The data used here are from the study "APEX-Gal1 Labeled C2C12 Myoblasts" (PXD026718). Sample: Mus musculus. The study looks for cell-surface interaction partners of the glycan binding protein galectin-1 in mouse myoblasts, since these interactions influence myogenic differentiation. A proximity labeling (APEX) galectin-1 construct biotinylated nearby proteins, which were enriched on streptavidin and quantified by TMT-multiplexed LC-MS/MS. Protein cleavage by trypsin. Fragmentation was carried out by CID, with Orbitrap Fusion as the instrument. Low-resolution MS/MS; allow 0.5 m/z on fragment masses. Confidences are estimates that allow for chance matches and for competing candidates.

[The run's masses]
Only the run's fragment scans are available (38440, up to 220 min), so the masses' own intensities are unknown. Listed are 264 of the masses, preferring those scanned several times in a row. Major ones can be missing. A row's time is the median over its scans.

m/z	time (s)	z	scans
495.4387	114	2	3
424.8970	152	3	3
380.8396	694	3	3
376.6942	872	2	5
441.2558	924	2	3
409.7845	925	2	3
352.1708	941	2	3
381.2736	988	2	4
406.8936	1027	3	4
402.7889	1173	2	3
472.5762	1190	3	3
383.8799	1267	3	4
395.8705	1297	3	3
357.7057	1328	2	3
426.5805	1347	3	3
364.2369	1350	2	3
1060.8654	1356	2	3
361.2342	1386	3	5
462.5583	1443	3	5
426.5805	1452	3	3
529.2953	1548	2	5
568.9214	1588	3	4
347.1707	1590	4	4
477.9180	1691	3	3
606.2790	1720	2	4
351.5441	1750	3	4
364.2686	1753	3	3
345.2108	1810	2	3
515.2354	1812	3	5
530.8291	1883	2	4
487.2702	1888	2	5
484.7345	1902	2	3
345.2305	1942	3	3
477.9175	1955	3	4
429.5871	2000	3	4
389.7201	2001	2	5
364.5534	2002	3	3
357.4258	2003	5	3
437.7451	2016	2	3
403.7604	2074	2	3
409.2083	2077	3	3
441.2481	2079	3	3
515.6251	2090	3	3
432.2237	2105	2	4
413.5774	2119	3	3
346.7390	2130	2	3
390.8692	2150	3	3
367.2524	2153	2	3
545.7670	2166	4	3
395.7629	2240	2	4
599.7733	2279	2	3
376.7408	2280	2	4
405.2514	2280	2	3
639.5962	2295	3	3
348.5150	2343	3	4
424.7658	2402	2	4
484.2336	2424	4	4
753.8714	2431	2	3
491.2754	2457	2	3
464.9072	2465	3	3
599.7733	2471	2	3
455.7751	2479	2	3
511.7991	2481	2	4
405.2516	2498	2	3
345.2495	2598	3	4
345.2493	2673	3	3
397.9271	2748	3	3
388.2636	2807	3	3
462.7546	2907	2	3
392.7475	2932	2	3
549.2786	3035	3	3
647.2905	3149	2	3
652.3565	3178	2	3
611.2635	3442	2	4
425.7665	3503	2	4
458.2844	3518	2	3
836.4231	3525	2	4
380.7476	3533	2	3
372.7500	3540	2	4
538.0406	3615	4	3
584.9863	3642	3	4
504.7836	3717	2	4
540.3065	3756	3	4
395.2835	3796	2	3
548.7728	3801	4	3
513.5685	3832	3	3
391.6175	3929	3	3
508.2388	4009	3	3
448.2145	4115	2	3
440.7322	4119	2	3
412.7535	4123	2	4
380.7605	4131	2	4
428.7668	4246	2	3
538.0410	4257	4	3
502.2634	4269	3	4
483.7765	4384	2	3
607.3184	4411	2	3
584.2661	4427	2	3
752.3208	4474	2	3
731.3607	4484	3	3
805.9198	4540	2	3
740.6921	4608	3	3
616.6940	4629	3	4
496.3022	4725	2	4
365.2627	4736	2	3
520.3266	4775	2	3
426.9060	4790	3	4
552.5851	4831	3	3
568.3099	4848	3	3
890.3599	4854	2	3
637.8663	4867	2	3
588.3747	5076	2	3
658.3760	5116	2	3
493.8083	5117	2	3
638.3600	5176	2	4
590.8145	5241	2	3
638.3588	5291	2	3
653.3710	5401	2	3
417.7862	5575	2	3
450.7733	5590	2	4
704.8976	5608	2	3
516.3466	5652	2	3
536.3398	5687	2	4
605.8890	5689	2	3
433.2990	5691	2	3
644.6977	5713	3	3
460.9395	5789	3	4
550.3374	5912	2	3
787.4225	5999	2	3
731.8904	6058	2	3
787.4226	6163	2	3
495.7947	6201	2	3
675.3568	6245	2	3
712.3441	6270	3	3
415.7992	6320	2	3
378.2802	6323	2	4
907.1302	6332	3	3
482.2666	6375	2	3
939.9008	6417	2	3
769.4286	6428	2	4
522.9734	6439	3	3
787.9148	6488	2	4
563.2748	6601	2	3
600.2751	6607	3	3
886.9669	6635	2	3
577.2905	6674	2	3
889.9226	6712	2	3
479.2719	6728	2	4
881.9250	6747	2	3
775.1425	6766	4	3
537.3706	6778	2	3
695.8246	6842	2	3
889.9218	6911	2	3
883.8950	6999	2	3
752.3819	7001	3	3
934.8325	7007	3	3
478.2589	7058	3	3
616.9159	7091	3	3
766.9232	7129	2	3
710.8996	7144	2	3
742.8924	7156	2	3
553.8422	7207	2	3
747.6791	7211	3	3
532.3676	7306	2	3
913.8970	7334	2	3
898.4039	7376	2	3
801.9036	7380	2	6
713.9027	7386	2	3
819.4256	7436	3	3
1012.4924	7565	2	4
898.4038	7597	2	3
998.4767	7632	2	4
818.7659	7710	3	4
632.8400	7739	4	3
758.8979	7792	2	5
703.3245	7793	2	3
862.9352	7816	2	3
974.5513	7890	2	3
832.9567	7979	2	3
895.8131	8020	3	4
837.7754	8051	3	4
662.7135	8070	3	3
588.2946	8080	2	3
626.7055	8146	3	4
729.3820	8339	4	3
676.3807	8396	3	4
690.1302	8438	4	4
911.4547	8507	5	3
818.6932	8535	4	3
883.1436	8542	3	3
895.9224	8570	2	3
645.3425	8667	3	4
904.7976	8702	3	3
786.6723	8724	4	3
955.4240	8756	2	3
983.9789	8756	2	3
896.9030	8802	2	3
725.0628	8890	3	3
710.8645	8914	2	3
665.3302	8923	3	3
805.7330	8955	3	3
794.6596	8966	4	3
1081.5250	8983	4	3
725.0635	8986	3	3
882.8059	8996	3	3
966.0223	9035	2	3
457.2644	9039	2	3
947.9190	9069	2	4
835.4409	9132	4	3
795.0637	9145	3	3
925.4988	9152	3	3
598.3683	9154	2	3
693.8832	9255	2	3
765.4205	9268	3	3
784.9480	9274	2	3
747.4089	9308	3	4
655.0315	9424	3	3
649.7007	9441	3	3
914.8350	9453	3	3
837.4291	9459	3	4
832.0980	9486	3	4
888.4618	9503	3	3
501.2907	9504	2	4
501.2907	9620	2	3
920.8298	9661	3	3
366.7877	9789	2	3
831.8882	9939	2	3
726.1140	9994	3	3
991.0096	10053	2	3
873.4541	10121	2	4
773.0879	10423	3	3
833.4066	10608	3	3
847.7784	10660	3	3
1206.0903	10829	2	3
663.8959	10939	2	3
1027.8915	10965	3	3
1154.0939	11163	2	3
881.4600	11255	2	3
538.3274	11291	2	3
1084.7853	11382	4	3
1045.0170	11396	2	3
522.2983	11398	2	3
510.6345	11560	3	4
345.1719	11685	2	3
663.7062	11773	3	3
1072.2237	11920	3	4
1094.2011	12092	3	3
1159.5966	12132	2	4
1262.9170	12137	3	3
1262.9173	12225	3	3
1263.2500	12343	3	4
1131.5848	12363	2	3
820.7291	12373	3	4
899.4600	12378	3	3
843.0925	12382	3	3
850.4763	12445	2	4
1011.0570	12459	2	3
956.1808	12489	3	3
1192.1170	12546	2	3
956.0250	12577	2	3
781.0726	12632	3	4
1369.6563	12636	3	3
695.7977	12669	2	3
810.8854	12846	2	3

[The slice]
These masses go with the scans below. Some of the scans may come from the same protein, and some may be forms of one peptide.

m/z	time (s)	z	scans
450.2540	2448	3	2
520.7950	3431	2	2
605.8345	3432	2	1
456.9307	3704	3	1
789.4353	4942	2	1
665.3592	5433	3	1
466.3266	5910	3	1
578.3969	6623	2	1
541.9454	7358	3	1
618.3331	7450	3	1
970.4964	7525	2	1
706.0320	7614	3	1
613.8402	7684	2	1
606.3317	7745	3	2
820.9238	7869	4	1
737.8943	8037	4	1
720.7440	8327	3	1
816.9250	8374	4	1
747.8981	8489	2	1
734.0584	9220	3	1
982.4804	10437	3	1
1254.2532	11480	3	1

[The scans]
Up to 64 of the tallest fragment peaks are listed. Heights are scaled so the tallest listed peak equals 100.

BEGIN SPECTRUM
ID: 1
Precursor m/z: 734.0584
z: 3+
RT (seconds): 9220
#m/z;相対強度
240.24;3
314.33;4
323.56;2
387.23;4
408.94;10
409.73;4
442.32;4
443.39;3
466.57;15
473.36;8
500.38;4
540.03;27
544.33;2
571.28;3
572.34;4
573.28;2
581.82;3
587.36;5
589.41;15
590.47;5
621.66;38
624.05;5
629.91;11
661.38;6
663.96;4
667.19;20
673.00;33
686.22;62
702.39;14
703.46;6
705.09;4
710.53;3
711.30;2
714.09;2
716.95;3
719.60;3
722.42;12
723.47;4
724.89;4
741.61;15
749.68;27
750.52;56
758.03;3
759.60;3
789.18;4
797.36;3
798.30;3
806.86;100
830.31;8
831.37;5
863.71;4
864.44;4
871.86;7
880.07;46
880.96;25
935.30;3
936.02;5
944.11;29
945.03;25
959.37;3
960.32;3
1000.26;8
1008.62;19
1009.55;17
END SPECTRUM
Assignment: ALEQFLQEYFDGNLK[TMT6plex]R (near certain)
Protein: Protein disulfide-isomerase A3 (Pdia3, P27773)
Marked peaks:
m/z 759.60: y4
m/z 466.57: y6²⁺ +DG
m/z 540.03: y7²⁺ +F
m/z 621.66: y8²⁺ +Y
m/z 686.22: y9²⁺ +E
m/z 749.68: y10²⁺ +Q
m/z 806.86: y11²⁺ +L
m/z 880.07: y12²⁺ +F
m/z 944.11: y13²⁺ +Q
m/z 629.91: y13³⁺
m/z 1008.62: y14²⁺ +E
m/z 673.00: y14³⁺
m/z 442.32: b4
m/z 589.41: b5 +F
m/z 702.39: b6 +L
m/z 830.31: b7 +Q
m/z 959.37: b8 +E
m/z 571.28: b5-H2O
m/z 408.94: y5²⁺ or y8-H2O³⁺
m/z 590.47: b5 13C
m/z 703.46: b6 13C
m/z 831.37: b7 13C

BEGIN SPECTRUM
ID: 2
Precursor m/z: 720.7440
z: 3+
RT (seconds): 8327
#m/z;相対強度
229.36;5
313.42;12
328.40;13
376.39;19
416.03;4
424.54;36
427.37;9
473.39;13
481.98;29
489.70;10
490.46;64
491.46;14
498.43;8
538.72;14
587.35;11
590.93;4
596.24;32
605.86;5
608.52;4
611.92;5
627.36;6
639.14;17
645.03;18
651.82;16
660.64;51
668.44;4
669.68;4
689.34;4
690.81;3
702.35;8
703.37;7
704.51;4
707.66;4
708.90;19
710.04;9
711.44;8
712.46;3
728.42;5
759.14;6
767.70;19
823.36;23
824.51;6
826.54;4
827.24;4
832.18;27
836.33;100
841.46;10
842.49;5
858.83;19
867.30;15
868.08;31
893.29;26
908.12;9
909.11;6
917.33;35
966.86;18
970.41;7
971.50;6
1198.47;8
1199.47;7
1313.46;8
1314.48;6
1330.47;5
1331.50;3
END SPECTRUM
Assignment: DIVVAETLEDLDK[TMT6plex]NK[TMT6plex] (near certain)
Protein: Reticulocalbin-3 (Rcn3, Q8BH97)
Marked peaks:
m/z 376.39: y1 +K[TMT6plex]
m/z 490.46: y2 +N
m/z 424.54: y3²⁺ +K[TMT6plex]
m/z 481.98: y4²⁺ +D
m/z 538.72: y5²⁺ +L
m/z 596.24: y6²⁺ +D
m/z 660.64: y7²⁺ +E
m/z 767.70: y9²⁺ +TL
m/z 832.18: y10²⁺ +E
m/z 917.33: y12²⁺ +VA
m/z 611.92: y12³⁺
m/z 966.86: y13²⁺ +V
m/z 645.03: y13³⁺
m/z 229.36: b2 +DI
m/z 328.40: b3 +V
m/z 427.37: b4 +V
m/z 498.43: b5 +A
m/z 627.36: b6 +E
m/z 728.42: b7 +T
m/z 841.46: b8 +L
m/z 836.33: b13²⁺
m/z 893.29: b14²⁺ +N
m/z 473.39: y2-NH3
m/z 858.83: y11-H2O²⁺
m/z 908.12: y12-H2O²⁺
m/z 590.93: b11-H2O²⁺
m/z 827.24: b13-H2O²⁺
m/z 491.46: y2 13C
m/z 842.49: b8 13C

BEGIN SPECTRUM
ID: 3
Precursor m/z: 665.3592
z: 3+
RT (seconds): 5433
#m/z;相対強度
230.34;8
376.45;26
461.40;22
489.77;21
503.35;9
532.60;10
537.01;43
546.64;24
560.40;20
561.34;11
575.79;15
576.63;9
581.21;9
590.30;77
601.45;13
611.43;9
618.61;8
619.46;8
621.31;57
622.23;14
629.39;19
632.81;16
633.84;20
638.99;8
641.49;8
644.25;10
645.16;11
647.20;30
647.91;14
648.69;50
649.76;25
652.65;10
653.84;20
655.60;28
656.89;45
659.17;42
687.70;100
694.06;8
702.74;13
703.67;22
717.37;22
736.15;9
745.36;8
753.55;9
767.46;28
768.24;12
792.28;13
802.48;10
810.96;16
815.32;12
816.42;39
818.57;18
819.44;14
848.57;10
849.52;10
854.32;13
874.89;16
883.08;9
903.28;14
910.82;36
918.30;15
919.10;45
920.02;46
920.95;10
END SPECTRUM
Assignment: [TMT6plex]-EFDK[TMT6plex]LSPEESQAR (near certain)
Protein: Reticulocalbin-3 (Rcn3, Q8BH97)
Marked peaks:
m/z 461.40: y4
m/z 590.30: y5 +E
m/z 816.42: y7 +PE
m/z 903.28: y8 +S
m/z 687.70: y10²⁺ +K[TMT6plex]L
m/z 818.57: y12²⁺ +FD
m/z 621.31: b3 +[TMT6plex]-EFD
m/z 489.77: b4²⁺ +K[TMT6plex]
m/z 767.46: b9²⁺
m/z 810.96: b10²⁺ +S
m/z 874.89: b11²⁺ +Q
m/z 910.82: b12²⁺ +A
m/z 694.06: b8-H2O²⁺
m/z 622.23: b3 13C

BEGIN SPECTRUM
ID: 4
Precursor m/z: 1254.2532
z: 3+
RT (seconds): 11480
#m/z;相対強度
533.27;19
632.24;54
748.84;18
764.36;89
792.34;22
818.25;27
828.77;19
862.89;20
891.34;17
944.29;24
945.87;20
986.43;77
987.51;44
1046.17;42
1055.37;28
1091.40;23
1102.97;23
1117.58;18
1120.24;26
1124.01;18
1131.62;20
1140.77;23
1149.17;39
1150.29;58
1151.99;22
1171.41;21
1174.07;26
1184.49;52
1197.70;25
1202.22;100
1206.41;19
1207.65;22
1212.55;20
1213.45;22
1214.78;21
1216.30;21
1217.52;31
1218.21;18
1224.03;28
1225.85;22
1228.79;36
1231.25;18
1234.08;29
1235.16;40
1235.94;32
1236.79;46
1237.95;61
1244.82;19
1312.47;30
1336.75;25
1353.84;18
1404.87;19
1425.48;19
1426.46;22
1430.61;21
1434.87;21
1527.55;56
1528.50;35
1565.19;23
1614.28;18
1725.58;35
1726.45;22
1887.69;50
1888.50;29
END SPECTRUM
Assignment: [TMT6plex]-DGYVQVEEYIADLYSEEPGEEEPAWVQTER with an M+1 precursor (very likely)
Protein: Reticulocalbin-3 (Rcn3, Q8BH97)
Marked peaks:
m/z 533.27: y4
m/z 632.24: y5 +V
m/z 818.25: y6 +W
m/z 986.43: y8 +PA
m/z 1430.61: y12
m/z 1527.55: y13 +P
m/z 764.36: y13²⁺
m/z 828.77: y14²⁺ +E
m/z 1434.87: y24²⁺
m/z 792.34: b5
m/z 891.34: b6 +V
m/z 1312.47: b9 +EEY
m/z 1425.48: b10 +I
m/z 748.84: b11²⁺ +A
m/z 862.89: b13²⁺ +DL
m/z 1887.69: b14 +Y
m/z 944.29: b14²⁺
m/z 1614.28: b26²⁺
m/z 987.51: y8 13C
m/z 1528.50: y13 13C
m/z 1888.50: b14 13C

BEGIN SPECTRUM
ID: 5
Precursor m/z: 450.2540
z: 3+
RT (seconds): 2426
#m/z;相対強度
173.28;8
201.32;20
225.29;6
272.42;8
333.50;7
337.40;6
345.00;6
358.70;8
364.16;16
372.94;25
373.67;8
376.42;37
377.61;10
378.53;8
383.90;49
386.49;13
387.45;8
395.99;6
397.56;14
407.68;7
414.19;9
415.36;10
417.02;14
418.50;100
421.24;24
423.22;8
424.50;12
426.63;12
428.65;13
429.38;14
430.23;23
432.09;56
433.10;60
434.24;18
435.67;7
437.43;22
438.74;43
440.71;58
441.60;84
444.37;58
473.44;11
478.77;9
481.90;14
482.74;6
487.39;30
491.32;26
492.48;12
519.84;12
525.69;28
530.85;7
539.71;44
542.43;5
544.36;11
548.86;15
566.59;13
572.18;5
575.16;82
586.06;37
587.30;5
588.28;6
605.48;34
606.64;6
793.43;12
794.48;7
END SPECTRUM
Assignment: AEADK[TMT6plex]NDK[TMT6plex] (near certain)
Protein: Heat shock protein HSP 90-beta (Hsp90ab1, P11499) (or a close relative)
Marked peaks:
m/z 376.42: y1 +K[TMT6plex]
m/z 491.32: y2 +D
m/z 605.48: y3 +N
m/z 481.90: y4²⁺ +K[TMT6plex]
m/z 539.71: y5²⁺ +D
m/z 575.16: y6²⁺ +A
m/z 383.90: y6³⁺
m/z 201.32: b2 +AE
m/z 272.42: b3 +A
m/z 372.94: b5²⁺ +DK[TMT6plex]
m/z 487.39: b7²⁺ +ND
m/z 173.28: a2
m/z 444.37: parent-H2O³⁺
m/z 377.61: y1 13C
m/z 606.64: y3 13C

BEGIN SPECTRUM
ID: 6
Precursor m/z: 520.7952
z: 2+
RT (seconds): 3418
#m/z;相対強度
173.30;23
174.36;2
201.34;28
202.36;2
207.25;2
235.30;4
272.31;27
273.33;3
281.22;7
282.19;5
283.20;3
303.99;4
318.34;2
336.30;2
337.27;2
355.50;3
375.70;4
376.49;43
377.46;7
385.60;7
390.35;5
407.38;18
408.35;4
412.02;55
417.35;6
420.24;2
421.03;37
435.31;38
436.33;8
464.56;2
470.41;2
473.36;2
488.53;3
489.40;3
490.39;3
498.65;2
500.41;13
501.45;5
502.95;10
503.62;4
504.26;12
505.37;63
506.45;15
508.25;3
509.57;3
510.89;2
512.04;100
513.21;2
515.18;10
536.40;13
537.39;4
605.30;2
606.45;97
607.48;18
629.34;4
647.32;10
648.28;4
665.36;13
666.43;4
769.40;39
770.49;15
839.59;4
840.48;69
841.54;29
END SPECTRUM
Assignment: TVAYTEK[TMT6plex] (near certain)
Protein: Protein disulfide-isomerase A3 (Pdia3, P27773)
Marked peaks:
m/z 376.49: y1 +K[TMT6plex]
m/z 505.37: y2 +E
m/z 606.45: y3 +T
m/z 769.40: y4 +Y
m/z 840.48: y5 +A
m/z 421.03: y5²⁺
m/z 201.34: b2 +TV
m/z 272.31: b3 +A
m/z 435.31: b4 +Y
m/z 536.40: b5 +T
m/z 665.36: b6 +E
m/z 417.35: b4-H2O
m/z 647.32: b6-H2O
m/z 173.30: a2
m/z 407.38: a4
m/z 512.04: parent-H2O²⁺
m/z 377.46: y1 13C
m/z 436.33: b4 13C
m/z 506.45: y2 13C
m/z 537.39: b5 13C
m/z 607.48: y3 13C
m/z 648.28: b6-H2O 13C
m/z 666.43: b6 13C
m/z 770.49: y4 13C
m/z 841.54: y5 13C

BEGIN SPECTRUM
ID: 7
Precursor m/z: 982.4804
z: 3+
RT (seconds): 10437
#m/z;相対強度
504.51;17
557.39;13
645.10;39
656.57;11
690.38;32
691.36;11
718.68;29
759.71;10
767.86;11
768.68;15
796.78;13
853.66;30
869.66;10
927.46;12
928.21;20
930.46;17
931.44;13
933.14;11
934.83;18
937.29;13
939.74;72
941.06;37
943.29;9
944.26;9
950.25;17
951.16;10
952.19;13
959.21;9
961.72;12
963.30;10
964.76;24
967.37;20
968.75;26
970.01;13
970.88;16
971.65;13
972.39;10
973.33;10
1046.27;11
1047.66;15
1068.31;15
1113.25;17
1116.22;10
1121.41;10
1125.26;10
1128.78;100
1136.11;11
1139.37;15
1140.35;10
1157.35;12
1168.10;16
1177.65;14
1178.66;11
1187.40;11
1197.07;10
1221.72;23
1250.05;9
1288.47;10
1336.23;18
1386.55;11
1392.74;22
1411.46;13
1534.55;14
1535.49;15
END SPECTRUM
Assignment: [TMT6plex]-AEILSNWNMFVGSQATNYGEDLTR (very likely)
Protein: Reticulocalbin-3 (Rcn3, Q8BH97)
Marked peaks:
m/z 690.38: y6
m/z 853.66: y7 +Y
m/z 967.37: y8 +N
m/z 1068.31: y9 +T
m/z 1139.37: y10 +A
m/z 1411.46: y13 +GSQ
m/z 952.19: y17²⁺
m/z 656.57: b4
m/z 1288.47: b9
m/z 645.10: b9²⁺
m/z 796.78: b12²⁺ +FVG
m/z 939.74: b15²⁺ +SQA
m/z 1128.78: b18²⁺ +TNY
m/z 1221.72: b20²⁺ +GE
m/z 1121.41: y10-H2O
m/z 1157.35: b19²⁺ or b8
m/z 691.36: y6 13C
m/z 1140.35: y10 13C

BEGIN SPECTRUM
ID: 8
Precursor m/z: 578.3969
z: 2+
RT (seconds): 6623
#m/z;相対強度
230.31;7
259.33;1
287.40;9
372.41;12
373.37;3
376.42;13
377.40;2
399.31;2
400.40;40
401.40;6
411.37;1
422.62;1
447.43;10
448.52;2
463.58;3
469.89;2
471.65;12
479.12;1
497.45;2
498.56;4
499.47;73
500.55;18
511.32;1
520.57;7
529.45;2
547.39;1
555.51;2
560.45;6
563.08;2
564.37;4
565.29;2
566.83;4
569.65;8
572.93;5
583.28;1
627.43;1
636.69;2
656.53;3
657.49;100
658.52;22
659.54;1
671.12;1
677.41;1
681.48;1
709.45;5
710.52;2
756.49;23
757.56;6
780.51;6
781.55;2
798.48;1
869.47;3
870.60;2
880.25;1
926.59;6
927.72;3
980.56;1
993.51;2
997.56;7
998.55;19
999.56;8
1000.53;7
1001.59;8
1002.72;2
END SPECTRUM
Assignment: [TMT6plex]-GIVPLAK[TMT6plex] (very likely)
Protein: Protein disulfide-isomerase A3 (Pdia3, P27773)
Marked peaks:
m/z 376.42: y1 +K[TMT6plex]
m/z 447.43: y2 +A
m/z 560.45: y3 +L
m/z 657.49: y4 +P
m/z 756.49: y5 +V
m/z 287.40: b1 +[TMT6plex]-G
m/z 400.40: b2 +I
m/z 499.47: b3 +V
m/z 709.45: b5 +PL
m/z 780.51: b6 +A
m/z 372.41: a2
m/z 471.65: a3
m/z 569.65: parent-H2O²⁺
m/z 377.40: y1 13C
m/z 401.40: b2 13C
m/z 448.52: y2 13C
m/z 500.55: b3 13C
m/z 658.52: y4 13C
m/z 710.52: b5 13C
m/z 757.56: y5 13C
m/z 781.55: b6 13C

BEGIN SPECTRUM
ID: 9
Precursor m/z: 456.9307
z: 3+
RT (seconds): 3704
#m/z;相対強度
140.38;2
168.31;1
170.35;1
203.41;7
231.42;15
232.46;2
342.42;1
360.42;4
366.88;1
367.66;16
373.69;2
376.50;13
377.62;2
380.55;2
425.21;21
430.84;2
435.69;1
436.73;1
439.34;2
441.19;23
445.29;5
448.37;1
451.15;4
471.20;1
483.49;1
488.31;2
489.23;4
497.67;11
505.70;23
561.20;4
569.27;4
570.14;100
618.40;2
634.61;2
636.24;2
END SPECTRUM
Assignment: TEEEFK[TMT6plex]K[TMT6plex] (near certain)
Protein: Protein disulfide-isomerase A3 (Pdia3, P27773)
Marked peaks:
m/z 376.50: y1 +K[TMT6plex]
m/z 367.66: y2²⁺ +K[TMT6plex]
m/z 441.19: y3²⁺ +F
m/z 505.70: y4²⁺ +E
m/z 570.14: y5²⁺ +E
m/z 231.42: b2 +TE
m/z 360.42: b3 +E
m/z 489.23: b4 +E
m/z 636.24: b5 +F
m/z 497.67: b6²⁺ +K[TMT6plex]
m/z 561.20: y5-H2O²⁺
m/z 203.41: a2
m/z 451.15: parent-H2O³⁺
m/z 377.62: y1 13C

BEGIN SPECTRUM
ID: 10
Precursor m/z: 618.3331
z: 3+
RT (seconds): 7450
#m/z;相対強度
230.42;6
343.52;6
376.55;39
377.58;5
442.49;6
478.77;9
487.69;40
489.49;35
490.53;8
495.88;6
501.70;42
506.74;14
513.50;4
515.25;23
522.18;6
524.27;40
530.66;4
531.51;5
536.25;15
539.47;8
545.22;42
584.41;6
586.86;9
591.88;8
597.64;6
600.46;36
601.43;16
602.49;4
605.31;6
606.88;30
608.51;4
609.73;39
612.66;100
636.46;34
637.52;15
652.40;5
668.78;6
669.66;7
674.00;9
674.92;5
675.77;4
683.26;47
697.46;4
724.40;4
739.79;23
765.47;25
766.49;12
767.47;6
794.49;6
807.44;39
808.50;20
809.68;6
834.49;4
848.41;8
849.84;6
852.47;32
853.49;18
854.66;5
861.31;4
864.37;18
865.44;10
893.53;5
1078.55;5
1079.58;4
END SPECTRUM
Assignment: [TMT6plex]-DLFSDGHSEFLK[TMT6plex] (near certain)
Protein: Protein disulfide-isomerase A3 (Pdia3, P27773)
Marked peaks:
m/z 376.55: y1 +K[TMT6plex]
m/z 489.49: y2 +L
m/z 636.46: y3 +F
m/z 765.47: y4 +E
m/z 852.47: y5 +S
m/z 524.27: y7²⁺ +GH
m/z 605.31: b3 +[TMT6plex]-DLF
m/z 807.44: b5 +SD
m/z 864.37: b6 +G
m/z 501.70: b7²⁺ +H
m/z 545.22: b8²⁺ +S
m/z 609.73: b9²⁺ +E
m/z 683.26: b10²⁺ +F
m/z 739.79: b11²⁺ +L
m/z 834.49: y5-H2O
m/z 600.46: b9-H2O²⁺
m/z 674.00: b10-H2O²⁺
m/z 536.25: b8-H2O²⁺ or b8-NH3²⁺
m/z 612.66: parent-H2O³⁺
m/z 377.58: y1 13C
m/z 490.53: y2 13C
m/z 637.52: y3 13C
m/z 766.49: y4 13C
m/z 808.50: b5 13C
m/z 853.49: y5 13C
m/z 865.44: b6 13C

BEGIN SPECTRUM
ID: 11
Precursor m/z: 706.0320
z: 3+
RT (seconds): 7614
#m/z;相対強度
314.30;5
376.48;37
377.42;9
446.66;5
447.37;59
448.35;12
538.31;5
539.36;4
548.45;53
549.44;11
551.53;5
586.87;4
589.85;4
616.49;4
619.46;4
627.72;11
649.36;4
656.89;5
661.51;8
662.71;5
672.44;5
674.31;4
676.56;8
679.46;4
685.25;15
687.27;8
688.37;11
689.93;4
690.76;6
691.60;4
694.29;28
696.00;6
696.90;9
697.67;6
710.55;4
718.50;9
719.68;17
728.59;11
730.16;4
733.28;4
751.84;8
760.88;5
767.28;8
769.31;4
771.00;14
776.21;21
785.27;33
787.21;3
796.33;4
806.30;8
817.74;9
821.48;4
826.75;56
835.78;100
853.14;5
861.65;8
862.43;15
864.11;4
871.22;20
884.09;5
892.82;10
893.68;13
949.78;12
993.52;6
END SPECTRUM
Assignment: MSLDPADLTHDTTGLTAK[TMT6plex] (near certain)
Protein: Neudesin (Nenf, Q9CQ45)
Marked peaks:
m/z 376.48: y1 +K[TMT6plex]
m/z 447.37: y2 +A
m/z 548.45: y3 +T
m/z 661.51: y4 +L
m/z 718.50: y5 +G
m/z 586.87: y9²⁺
m/z 694.29: y11²⁺ +LT
m/z 949.78: y16²⁺
m/z 649.36: b12²⁺
m/z 728.59: b14²⁺ +TG
m/z 785.27: b15²⁺ +L
m/z 871.22: b17²⁺ +TA
m/z 314.30: b3-H2O
m/z 719.68: b14-H2O²⁺
m/z 776.21: b15-H2O²⁺
m/z 826.75: b16-H2O²⁺ or y14-H2O²⁺
m/z 835.78: y14²⁺ or b16²⁺
m/z 377.42: y1 13C
m/z 448.35: y2 13C
m/z 549.44: y3 13C

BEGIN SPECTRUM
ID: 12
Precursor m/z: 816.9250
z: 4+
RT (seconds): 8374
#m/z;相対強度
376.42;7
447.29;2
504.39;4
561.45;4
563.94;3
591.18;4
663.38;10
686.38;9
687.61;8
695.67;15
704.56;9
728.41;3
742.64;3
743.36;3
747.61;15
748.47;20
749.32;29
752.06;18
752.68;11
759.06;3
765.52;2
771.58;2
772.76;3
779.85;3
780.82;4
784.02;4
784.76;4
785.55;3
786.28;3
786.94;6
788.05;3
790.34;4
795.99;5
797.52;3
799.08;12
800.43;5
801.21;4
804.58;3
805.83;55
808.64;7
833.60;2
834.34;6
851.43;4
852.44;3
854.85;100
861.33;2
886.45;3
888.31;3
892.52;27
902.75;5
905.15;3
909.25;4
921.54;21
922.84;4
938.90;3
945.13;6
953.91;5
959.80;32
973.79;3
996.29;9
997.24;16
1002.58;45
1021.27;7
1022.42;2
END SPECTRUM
Assignment: FIQDSIFGLC[Carbamidomethyl]PHMTEDNK[TMT6plex]DLIQGK[TMT6plex] (near certain)
Protein: Protein disulfide-isomerase A3 (Pdia3, P27773)
Marked peaks:
m/z 376.42: y1 +K[TMT6plex]
m/z 561.45: y3 +QG
m/z 902.75: y6 +DLI
m/z 663.38: y13³⁺
m/z 695.67: y14³⁺ +P
m/z 805.83: y17³⁺ +GLC[Carbamidomethyl]
m/z 854.85: y18³⁺ +F
m/z 892.52: y19³⁺ +I
m/z 921.54: y20³⁺ +S
m/z 959.80: y21³⁺ +D
m/z 1002.58: y22³⁺ +Q
m/z 504.39: b4
m/z 704.56: b6 +SI
m/z 686.38: b6-H2O

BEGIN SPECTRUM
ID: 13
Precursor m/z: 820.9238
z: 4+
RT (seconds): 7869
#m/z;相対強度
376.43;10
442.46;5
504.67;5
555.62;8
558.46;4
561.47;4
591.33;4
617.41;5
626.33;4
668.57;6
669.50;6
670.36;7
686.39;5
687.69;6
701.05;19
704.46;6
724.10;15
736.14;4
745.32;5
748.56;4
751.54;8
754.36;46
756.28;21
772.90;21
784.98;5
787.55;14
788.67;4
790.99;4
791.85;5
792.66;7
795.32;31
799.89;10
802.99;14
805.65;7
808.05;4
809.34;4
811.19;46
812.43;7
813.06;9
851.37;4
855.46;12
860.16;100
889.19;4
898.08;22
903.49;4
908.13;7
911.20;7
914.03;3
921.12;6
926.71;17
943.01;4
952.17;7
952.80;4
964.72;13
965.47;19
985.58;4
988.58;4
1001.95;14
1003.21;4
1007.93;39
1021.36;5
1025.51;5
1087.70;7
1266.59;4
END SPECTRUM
Compared with scan 12, the neutral mass is about 16.00 Da heavier. The peaks in common include scan 12's b6, y1 and y3. Moved by the same mass, divided by the ion's charge: scan 12's y14³⁺ to 701.05, y17³⁺ to 811.19, y20³⁺ to 926.71, y22³⁺ to 1007.93.
Assignment: FIQDSIFGLC[Carbamidomethyl]PHM[Oxidation]TEDNK[TMT6plex]DLIQGK[TMT6plex] (very likely)
Protein: Protein disulfide-isomerase A3 (Pdia3, P27773)
Marked peaks:
m/z 376.43: y1 +K[TMT6plex]
m/z 561.47: y3 +QG
m/z 787.55: y5 +LI
m/z 1001.95: y13²⁺
m/z 701.05: y14³⁺ +P
m/z 754.36: y15³⁺ +C[Carbamidomethyl]
m/z 811.19: y17³⁺ +GL
m/z 926.71: y20³⁺ +SIF
m/z 1007.93: y22³⁺ +QD
m/z 591.33: b5
m/z 704.46: b6 +I
m/z 851.37: b7 +F
m/z 686.39: b6-H2O
m/z 772.90: b13-H2O²⁺
m/z 860.16: y18³⁺ or y11²⁺
m/z 788.67: y5 13C

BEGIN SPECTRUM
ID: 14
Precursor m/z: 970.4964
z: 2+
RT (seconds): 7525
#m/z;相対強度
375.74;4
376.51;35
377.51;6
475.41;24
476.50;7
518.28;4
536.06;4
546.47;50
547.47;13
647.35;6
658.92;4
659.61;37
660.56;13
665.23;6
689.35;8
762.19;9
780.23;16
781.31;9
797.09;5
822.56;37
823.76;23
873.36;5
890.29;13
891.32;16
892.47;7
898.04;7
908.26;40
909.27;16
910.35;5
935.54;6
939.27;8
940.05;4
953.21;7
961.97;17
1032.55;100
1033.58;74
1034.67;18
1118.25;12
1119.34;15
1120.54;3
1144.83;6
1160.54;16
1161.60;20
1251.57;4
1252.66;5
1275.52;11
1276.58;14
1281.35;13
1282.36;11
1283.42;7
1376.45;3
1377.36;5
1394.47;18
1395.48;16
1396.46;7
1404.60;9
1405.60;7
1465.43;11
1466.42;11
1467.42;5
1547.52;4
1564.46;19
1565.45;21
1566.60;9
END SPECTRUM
Assignment: YGGEEEDQPIYLAVK[TMT6plex] (near certain)
Protein: Neudesin (Nenf, Q9CQ45)
Marked peaks:
m/z 376.51: y1 +K[TMT6plex]
m/z 475.41: y2 +V
m/z 546.47: y3 +A
m/z 659.61: y4 +L
m/z 822.56: y5 +Y
m/z 935.54: y6 +I
m/z 1032.55: y7 +P
m/z 1160.54: y8 +Q
m/z 1275.52: y9 +D
m/z 1404.60: y10 +E
m/z 536.06: b5
m/z 665.23: b6 +E
m/z 780.23: b7 +D
m/z 908.26: b8 +Q
m/z 1118.25: b10 +PI
m/z 1281.35: b11 +Y
m/z 1394.47: b12 +L
m/z 1465.43: b13 +A
m/z 1564.46: b14 +V
m/z 518.28: b5-H2O
m/z 647.35: b6-H2O
m/z 762.19: b7-H2O
m/z 890.29: b8-H2O
m/z 891.32: b8-NH3
m/z 1376.45: b12-H2O
m/z 1547.52: b14-NH3
m/z 377.51: y1 13C
m/z 476.50: y2 13C
m/z 547.47: y3 13C
m/z 660.56: y4 13C
m/z 781.31: b7 13C
m/z 892.47: b8-NH3 13C
m/z 909.27: b8 13C
m/z 1033.58: y7 13C
m/z 1282.36: b11 13C
m/z 1395.48: b12 13C
m/z 1405.60: y10 13C
m/z 1466.42: b13 13C
m/z 1565.45: b14 13C

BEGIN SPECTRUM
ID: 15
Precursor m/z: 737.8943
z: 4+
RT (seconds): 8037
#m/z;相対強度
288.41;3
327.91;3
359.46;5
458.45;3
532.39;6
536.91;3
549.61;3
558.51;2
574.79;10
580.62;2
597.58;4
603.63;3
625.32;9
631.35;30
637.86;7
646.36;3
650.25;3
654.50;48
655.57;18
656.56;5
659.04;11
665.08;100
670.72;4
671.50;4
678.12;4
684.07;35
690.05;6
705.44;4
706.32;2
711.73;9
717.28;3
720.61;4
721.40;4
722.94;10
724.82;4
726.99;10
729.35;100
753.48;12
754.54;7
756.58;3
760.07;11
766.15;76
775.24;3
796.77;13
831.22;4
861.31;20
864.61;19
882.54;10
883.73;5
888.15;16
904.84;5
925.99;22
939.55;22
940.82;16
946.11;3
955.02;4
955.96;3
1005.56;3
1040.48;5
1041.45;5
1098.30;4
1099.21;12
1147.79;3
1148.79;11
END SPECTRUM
Assignment: K[TMT6plex]TFSHELSDFGLESTTGEVPVVAIR (likely); alternatively [TMT6plex]-KTFSHELSDFGLESTTGEVPVVAIR (long shot)
Too few site-determining ions to place the modification firmly.
Protein: Protein disulfide-isomerase A3 (Pdia3, P27773)
Marked peaks under the best match:
m/z 458.45: y4
m/z 654.50: y6 +PV
m/z 753.48: y7 +V
m/z 882.54: y8 +E
m/z 939.55: y9 +G
m/z 1040.48: y10 +T
m/z 637.86: b9²⁺
m/z 711.73: b10²⁺ +F
m/z 796.77: b12²⁺ +GL
m/z 861.31: b13²⁺ +E
m/z 955.02: b15²⁺ +ST
m/z 1005.56: b16²⁺ +T
m/z 766.15: b19³⁺ +GEV
m/z 888.15: b23³⁺
m/z 726.99: y14-H2O²⁺ or b18-H2O³⁺
m/z 864.61: y8-H2O or y24³⁺
m/z 655.57: y6 13C
m/z 754.54: y7 13C
m/z 883.73: y8 13C

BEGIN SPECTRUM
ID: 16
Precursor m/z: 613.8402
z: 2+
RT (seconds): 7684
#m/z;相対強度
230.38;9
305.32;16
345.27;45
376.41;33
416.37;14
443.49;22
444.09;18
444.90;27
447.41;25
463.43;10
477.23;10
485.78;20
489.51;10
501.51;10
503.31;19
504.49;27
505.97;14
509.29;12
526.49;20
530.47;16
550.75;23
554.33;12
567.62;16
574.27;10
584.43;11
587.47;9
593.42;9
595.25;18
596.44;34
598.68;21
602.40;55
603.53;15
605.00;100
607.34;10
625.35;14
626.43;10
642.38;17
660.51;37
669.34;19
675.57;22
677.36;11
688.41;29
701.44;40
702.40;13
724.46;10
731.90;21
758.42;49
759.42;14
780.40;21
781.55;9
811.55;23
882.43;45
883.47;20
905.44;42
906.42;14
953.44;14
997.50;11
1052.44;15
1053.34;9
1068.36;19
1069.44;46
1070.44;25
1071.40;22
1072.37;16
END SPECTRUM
Assignment: [TMT6plex]-DASVVGFFR (near certain)
Protein: Protein disulfide-isomerase A3 (Pdia3, P27773)
Marked peaks:
m/z 625.35: y5
m/z 724.46: y6 +V
m/z 811.55: y7 +S
m/z 882.43: y8 +A
m/z 345.27: b1 +[TMT6plex]-D
m/z 416.37: b2 +A
m/z 503.31: b3 +S
m/z 602.40: b4 +V
m/z 701.44: b5 +V
m/z 758.42: b6 +G
m/z 905.44: b7 +F
m/z 509.29: y4-NH3
m/z 584.43: b4-H2O
m/z 605.00: parent-H2O²⁺
m/z 603.53: b4 13C
m/z 702.40: b5 13C
m/z 759.42: b6 13C
m/z 883.47: y8 13C
m/z 906.42: b7 13C

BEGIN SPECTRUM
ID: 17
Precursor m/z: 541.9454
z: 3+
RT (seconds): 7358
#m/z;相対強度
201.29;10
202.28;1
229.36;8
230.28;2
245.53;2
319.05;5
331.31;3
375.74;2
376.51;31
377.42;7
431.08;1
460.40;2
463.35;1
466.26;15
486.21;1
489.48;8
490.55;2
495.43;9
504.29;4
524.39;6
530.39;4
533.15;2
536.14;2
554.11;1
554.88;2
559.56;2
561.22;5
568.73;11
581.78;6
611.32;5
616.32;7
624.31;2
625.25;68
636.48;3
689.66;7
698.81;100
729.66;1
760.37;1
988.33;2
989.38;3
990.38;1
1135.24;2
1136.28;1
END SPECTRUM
Against scan 10, this peptide measures about 229.16 Da lighter. Recurring here: scan 10's y1, y2 and y3. Moved by the same mass, divided by the ion's charge: scan 10's b10²⁺ to 568.73.
Assignment: DLFSDGHSEFLK[TMT6plex] (near certain)
Protein: Protein disulfide-isomerase A3 (Pdia3, P27773)
Marked peaks:
m/z 376.51: y1 +K[TMT6plex]
m/z 489.48: y2 +L
m/z 245.53: y2²⁺
m/z 636.48: y3 +F
m/z 319.05: y3²⁺
m/z 581.78: y8²⁺
m/z 698.81: y10²⁺ +FS
m/z 466.26: y10³⁺
m/z 229.36: b2 +DL
m/z 568.73: b10²⁺
m/z 689.66: y10-H2O²⁺
m/z 559.56: b10-H2O²⁺
m/z 201.29: a2
m/z 625.25: y9²⁺ or b11²⁺
m/z 377.42: y1 13C
m/z 490.55: y2 13C

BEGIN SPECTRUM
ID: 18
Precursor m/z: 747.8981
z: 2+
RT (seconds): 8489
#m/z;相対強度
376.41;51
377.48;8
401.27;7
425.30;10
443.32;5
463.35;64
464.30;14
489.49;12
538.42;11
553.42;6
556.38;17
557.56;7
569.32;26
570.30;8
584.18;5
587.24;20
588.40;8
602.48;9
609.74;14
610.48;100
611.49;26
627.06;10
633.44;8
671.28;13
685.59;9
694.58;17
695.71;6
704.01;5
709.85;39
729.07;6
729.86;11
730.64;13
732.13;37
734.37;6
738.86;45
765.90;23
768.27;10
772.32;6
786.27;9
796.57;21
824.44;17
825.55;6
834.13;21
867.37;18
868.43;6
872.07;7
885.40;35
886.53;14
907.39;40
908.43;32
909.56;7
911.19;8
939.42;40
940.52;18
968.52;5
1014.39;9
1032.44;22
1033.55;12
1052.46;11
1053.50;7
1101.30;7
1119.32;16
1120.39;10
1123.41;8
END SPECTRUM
Assignment: ELEALDDVFSK[TMT6plex] (near certain)
Protein: Neudesin (Nenf, Q9CQ45)
Marked peaks:
m/z 376.41: y1 +K[TMT6plex]
m/z 463.35: y2 +S
m/z 610.48: y3 +F
m/z 824.44: y5 +DV
m/z 939.42: y6 +D
m/z 1052.46: y7 +L
m/z 1123.41: y8 +A
m/z 627.06: y9²⁺ +E
m/z 443.32: b4
m/z 556.38: b5 +L
m/z 671.28: b6 +D
m/z 786.27: b7 +D
m/z 885.40: b8 +V
m/z 1032.44: b9 +F
m/z 425.30: b4-H2O
m/z 538.42: b5-H2O
m/z 768.27: b7-H2O
m/z 867.37: b8-H2O
m/z 1014.39: b9-H2O
m/z 738.86: parent-H2O²⁺
m/z 377.48: y1 13C
m/z 464.30: y2 13C
m/z 557.56: b5 13C
m/z 611.49: y3 13C
m/z 825.55: y5 13C
m/z 868.43: b8-H2O 13C
m/z 886.53: b8 13C
m/z 940.52: y6 13C
m/z 1033.55: b9 13C
m/z 1053.50: y7 13C

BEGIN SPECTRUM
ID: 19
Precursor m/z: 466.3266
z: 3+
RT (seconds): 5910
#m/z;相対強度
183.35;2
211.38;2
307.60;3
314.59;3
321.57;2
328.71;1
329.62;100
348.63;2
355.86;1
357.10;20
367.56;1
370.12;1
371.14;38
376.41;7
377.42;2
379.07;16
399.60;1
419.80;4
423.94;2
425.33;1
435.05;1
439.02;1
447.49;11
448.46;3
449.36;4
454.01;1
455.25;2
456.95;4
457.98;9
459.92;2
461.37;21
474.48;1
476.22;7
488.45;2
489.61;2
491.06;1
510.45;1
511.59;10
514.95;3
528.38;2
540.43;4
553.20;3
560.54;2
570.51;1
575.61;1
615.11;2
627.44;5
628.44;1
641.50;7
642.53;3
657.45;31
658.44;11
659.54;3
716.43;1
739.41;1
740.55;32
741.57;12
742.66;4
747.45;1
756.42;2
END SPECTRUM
Against scan 8, this peptide measures about 241.18 Da heavier. Shared peaks include that scan's y1, y2, y3 and y4. Shifted by that mass: scan 8's b1 to 528.38 (b3 here), b2 to 641.50 (b4 here), b3 to 740.55 (b5 here).
Assignment: LK[TMT6plex]GIVPLAK[TMT6plex] (near certain)
Protein: Protein disulfide-isomerase A3 (Pdia3, P27773)
Marked peaks:
m/z 376.41: y1 +K[TMT6plex]
m/z 447.49: y2 +A
m/z 560.54: y3 +L
m/z 657.45: y4 +P
m/z 329.62: y4²⁺
m/z 379.07: y5²⁺ +V
m/z 528.38: b3 +LK[TMT6plex]G
m/z 641.50: b4 +I
m/z 740.55: b5 +V
m/z 371.14: b5²⁺
m/z 511.59: b8²⁺ +PLA
m/z 377.42: y1 13C
m/z 448.46: y2 13C
m/z 658.44: y4 13C
m/z 741.57: b5 13C

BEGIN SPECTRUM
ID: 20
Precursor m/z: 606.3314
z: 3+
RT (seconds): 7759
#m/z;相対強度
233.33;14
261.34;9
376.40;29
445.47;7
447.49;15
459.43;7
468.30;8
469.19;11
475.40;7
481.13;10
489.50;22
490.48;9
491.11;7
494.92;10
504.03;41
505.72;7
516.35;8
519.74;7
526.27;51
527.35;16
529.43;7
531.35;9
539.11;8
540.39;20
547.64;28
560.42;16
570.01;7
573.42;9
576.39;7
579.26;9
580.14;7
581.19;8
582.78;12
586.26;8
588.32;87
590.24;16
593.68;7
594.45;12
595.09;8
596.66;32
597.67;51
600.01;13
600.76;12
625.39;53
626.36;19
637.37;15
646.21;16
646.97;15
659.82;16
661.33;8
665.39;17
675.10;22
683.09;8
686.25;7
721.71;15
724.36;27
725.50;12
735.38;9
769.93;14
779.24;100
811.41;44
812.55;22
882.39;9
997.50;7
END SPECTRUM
Compared with scan 16, the neutral mass is about 590.31 Da heavier. Recurring here: that scan's y5, y6, y7 and y8.
Assignment: FISDK[TMT6plex]DASVVGFFR (near certain)
Protein: Protein disulfide-isomerase A3 (Pdia3, P27773)
Marked peaks:
m/z 469.19: y3 +FFR
m/z 526.27: y4 +G
m/z 625.39: y5 +V
m/z 724.36: y6 +V
m/z 811.41: y7 +S
m/z 882.39: y8 +A
m/z 997.50: y9 +D
m/z 735.38: y11²⁺ +DK[TMT6plex]
m/z 779.24: y12²⁺ +S
m/z 519.74: y12³⁺
m/z 468.30: b6²⁺
m/z 504.03: b7²⁺ +A
m/z 547.64: b8²⁺ +S
m/z 596.66: b9²⁺ +V
m/z 646.21: b10²⁺ +V
m/z 675.10: b11²⁺ +G
m/z 494.92: b7-H2O²⁺
m/z 637.37: b10-H2O²⁺
m/z 588.32: b9-H2O²⁺ or b9-NH3²⁺
m/z 527.35: y4 13C
m/z 626.36: y5 13C
m/z 725.50: y6 13C
m/z 812.55: y7 13C

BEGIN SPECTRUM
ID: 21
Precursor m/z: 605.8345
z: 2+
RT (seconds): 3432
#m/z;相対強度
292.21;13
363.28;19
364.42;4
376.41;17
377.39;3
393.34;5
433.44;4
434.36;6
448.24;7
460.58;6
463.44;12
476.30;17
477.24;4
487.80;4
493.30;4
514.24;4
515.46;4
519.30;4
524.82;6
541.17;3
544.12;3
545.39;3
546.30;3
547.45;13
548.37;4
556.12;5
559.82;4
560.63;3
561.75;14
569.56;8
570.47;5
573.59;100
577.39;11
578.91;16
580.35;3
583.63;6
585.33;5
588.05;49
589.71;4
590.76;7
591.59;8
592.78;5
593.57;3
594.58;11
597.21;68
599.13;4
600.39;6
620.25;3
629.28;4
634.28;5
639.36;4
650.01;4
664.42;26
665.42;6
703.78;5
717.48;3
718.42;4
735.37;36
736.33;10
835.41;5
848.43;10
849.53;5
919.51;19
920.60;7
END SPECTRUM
Assignment: YQAIASNSK[TMT6plex] (near certain)
Protein: Erlin-1 (Erlin1, Q91X78)
Marked peaks:
m/z 376.41: y1 +K[TMT6plex]
m/z 463.44: y2 +S
m/z 577.39: y3 +N
m/z 664.42: y4 +S
m/z 735.37: y5 +A
m/z 848.43: y6 +I
m/z 919.51: y7 +A
m/z 292.21: b2 +YQ
m/z 363.28: b3 +A
m/z 476.30: b4 +I
m/z 547.45: b5 +A
m/z 634.28: b6 +S
m/z 835.41: b8 +NS
m/z 717.48: y5-H2O
m/z 718.42: y5-NH3
m/z 597.21: parent-H2O²⁺
m/z 364.42: b3 13C
m/z 377.39: y1 13C
m/z 477.24: b4 13C
m/z 548.37: b5 13C
m/z 665.42: y4 13C
m/z 736.33: y5 13C
m/z 849.53: y6 13C
m/z 920.60: y7 13C

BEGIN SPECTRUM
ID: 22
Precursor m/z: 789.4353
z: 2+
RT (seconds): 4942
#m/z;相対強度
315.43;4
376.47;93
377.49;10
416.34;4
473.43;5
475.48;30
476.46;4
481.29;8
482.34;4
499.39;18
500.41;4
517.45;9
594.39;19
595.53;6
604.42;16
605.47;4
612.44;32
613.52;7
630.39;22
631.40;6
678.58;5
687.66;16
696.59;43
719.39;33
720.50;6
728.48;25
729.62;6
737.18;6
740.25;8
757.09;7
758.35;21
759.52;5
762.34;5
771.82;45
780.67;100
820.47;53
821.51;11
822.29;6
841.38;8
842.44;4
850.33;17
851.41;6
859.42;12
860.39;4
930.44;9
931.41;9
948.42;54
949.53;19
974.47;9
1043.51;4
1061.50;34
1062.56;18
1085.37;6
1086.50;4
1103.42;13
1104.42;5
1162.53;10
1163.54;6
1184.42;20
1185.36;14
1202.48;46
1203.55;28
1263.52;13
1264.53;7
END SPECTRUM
Assignment: SVQTTLQTDEVK[TMT6plex] (near certain)
Protein: Erlin-1 (Erlin1, Q91X78) (or a close relative)
Marked peaks:
m/z 376.47: y1 +K[TMT6plex]
m/z 475.48: y2 +V
m/z 604.42: y3 +E
m/z 719.39: y4 +D
m/z 820.47: y5 +T
m/z 948.42: y6 +Q
m/z 1061.50: y7 +L
m/z 1162.53: y8 +T
m/z 1263.52: y9 +T
m/z 696.59: y10²⁺ +Q
m/z 416.34: b4
m/z 517.45: b5 +T
m/z 630.39: b6 +L
m/z 758.35: b7 +Q
m/z 859.42: b8 +T
m/z 974.47: b9 +D
m/z 1103.42: b10 +E
m/z 1202.48: b11 +V
m/z 930.44: y6-H2O
m/z 931.41: y6-NH3
m/z 1043.51: y7-H2O
m/z 499.39: b5-H2O
m/z 612.44: b6-H2O
m/z 740.25: b7-H2O
m/z 841.38: b8-H2O
m/z 1085.37: b10-H2O
m/z 1184.42: b11-H2O
m/z 780.67: parent-H2O²⁺
m/z 377.49: y1 13C
m/z 476.46: y2 13C
m/z 605.47: y3 13C
m/z 613.52: b6-H2O 13C
m/z 631.40: b6 13C
m/z 720.50: y4 13C
m/z 759.52: b7 13C
m/z 821.51: y5 13C
m/z 860.39: b8 13C
m/z 949.53: y6 13C
m/z 1062.56: y7 13C
m/z 1104.42: b10 13C
m/z 1163.54: y8 13C
m/z 1185.36: b11-H2O 13C
m/z 1203.55: b11 13C
m/z 1264.53: y9 13C

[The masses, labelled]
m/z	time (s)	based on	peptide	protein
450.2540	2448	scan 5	AEADK[TMT6plex]NDK[TMT6plex]	Hsp90ab1 (or a close relative)
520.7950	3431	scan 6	TVAYTEK[TMT6plex]	Pdia3
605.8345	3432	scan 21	YQAIASNSK[TMT6plex]	Erlin1
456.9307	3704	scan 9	TEEEFK[TMT6plex]K[TMT6plex]	Pdia3
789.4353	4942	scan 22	SVQTTLQTDEVK[TMT6plex]	Erlin1 (or a close relative)
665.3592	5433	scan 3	[TMT6plex]-EFDK[TMT6plex]LSPEESQAR	Rcn3
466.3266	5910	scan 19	LK[TMT6plex]GIVPLAK[TMT6plex]	Pdia3
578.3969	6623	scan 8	[TMT6plex]-GIVPLAK[TMT6plex]	Pdia3
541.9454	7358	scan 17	DLFSDGHSEFLK[TMT6plex]	Pdia3
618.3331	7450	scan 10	[TMT6plex]-DLFSDGHSEFLK[TMT6plex]	Pdia3
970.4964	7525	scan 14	YGGEEEDQPIYLAVK[TMT6plex]	Nenf
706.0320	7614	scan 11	MSLDPADLTHDTTGLTAK[TMT6plex]	Nenf
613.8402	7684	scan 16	[TMT6plex]-DASVVGFFR	Pdia3
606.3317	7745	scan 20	FISDK[TMT6plex]DASVVGFFR	Pdia3
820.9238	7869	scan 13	FIQDSIFGLC[Carbamidomethyl]PHM[Oxidation]TEDNK[TMT6plex]DLIQGK[TMT6plex]	Pdia3
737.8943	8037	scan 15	K[TMT6plex]TFSHELSDFGLESTTGEVPVVAIR (site uncertain)	Pdia3
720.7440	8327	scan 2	DIVVAETLEDLDK[TMT6plex]NK[TMT6plex]	Rcn3
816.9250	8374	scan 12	FIQDSIFGLC[Carbamidomethyl]PHMTEDNK[TMT6plex]DLIQGK[TMT6plex]	Pdia3
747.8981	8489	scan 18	ELEALDDVFSK[TMT6plex]	Nenf
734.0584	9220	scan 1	ALEQFLQEYFDGNLK[TMT6plex]R	Pdia3
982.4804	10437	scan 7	[TMT6plex]-AEILSNWNMFVGSQATNYGEDLTR	Rcn3
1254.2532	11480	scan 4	[TMT6plex]-DGYVQVEEYIADLYSEEPGEEEPAWVQTER with an M+1 precursor	Rcn3

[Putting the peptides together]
- Scans 1, 6, 8, 9, 10, 12, 13, 15, 16, 17, 19 and 20: 10 peptides of Protein disulfide-isomerase A3 (Pdia3, P27773). These scans cover residues 74-82, 141-173, 219-225, 235-258, 305-329 and 348-363 of its 505 residues.
- Scans 2, 3, 4 and 7: 4 peptides of Reticulocalbin-3 (Rcn3, Q8BH97). These scans cover residues 67-79, 202-246 and 300-323 of its 328 residues.
- Scans 11, 14 and 18: 3 peptides of Neudesin (Nenf, Q9CQ45). These scans cover residues 54-68 and 102-130 of its 171 residues.
- Scans 21 and 22: 2 peptides of Erlin-1 (Erlin1, Q91X78). These scans cover residues 63-74 and 288-296 of its 348 residues. 1 of the peptides could also come from a close relative.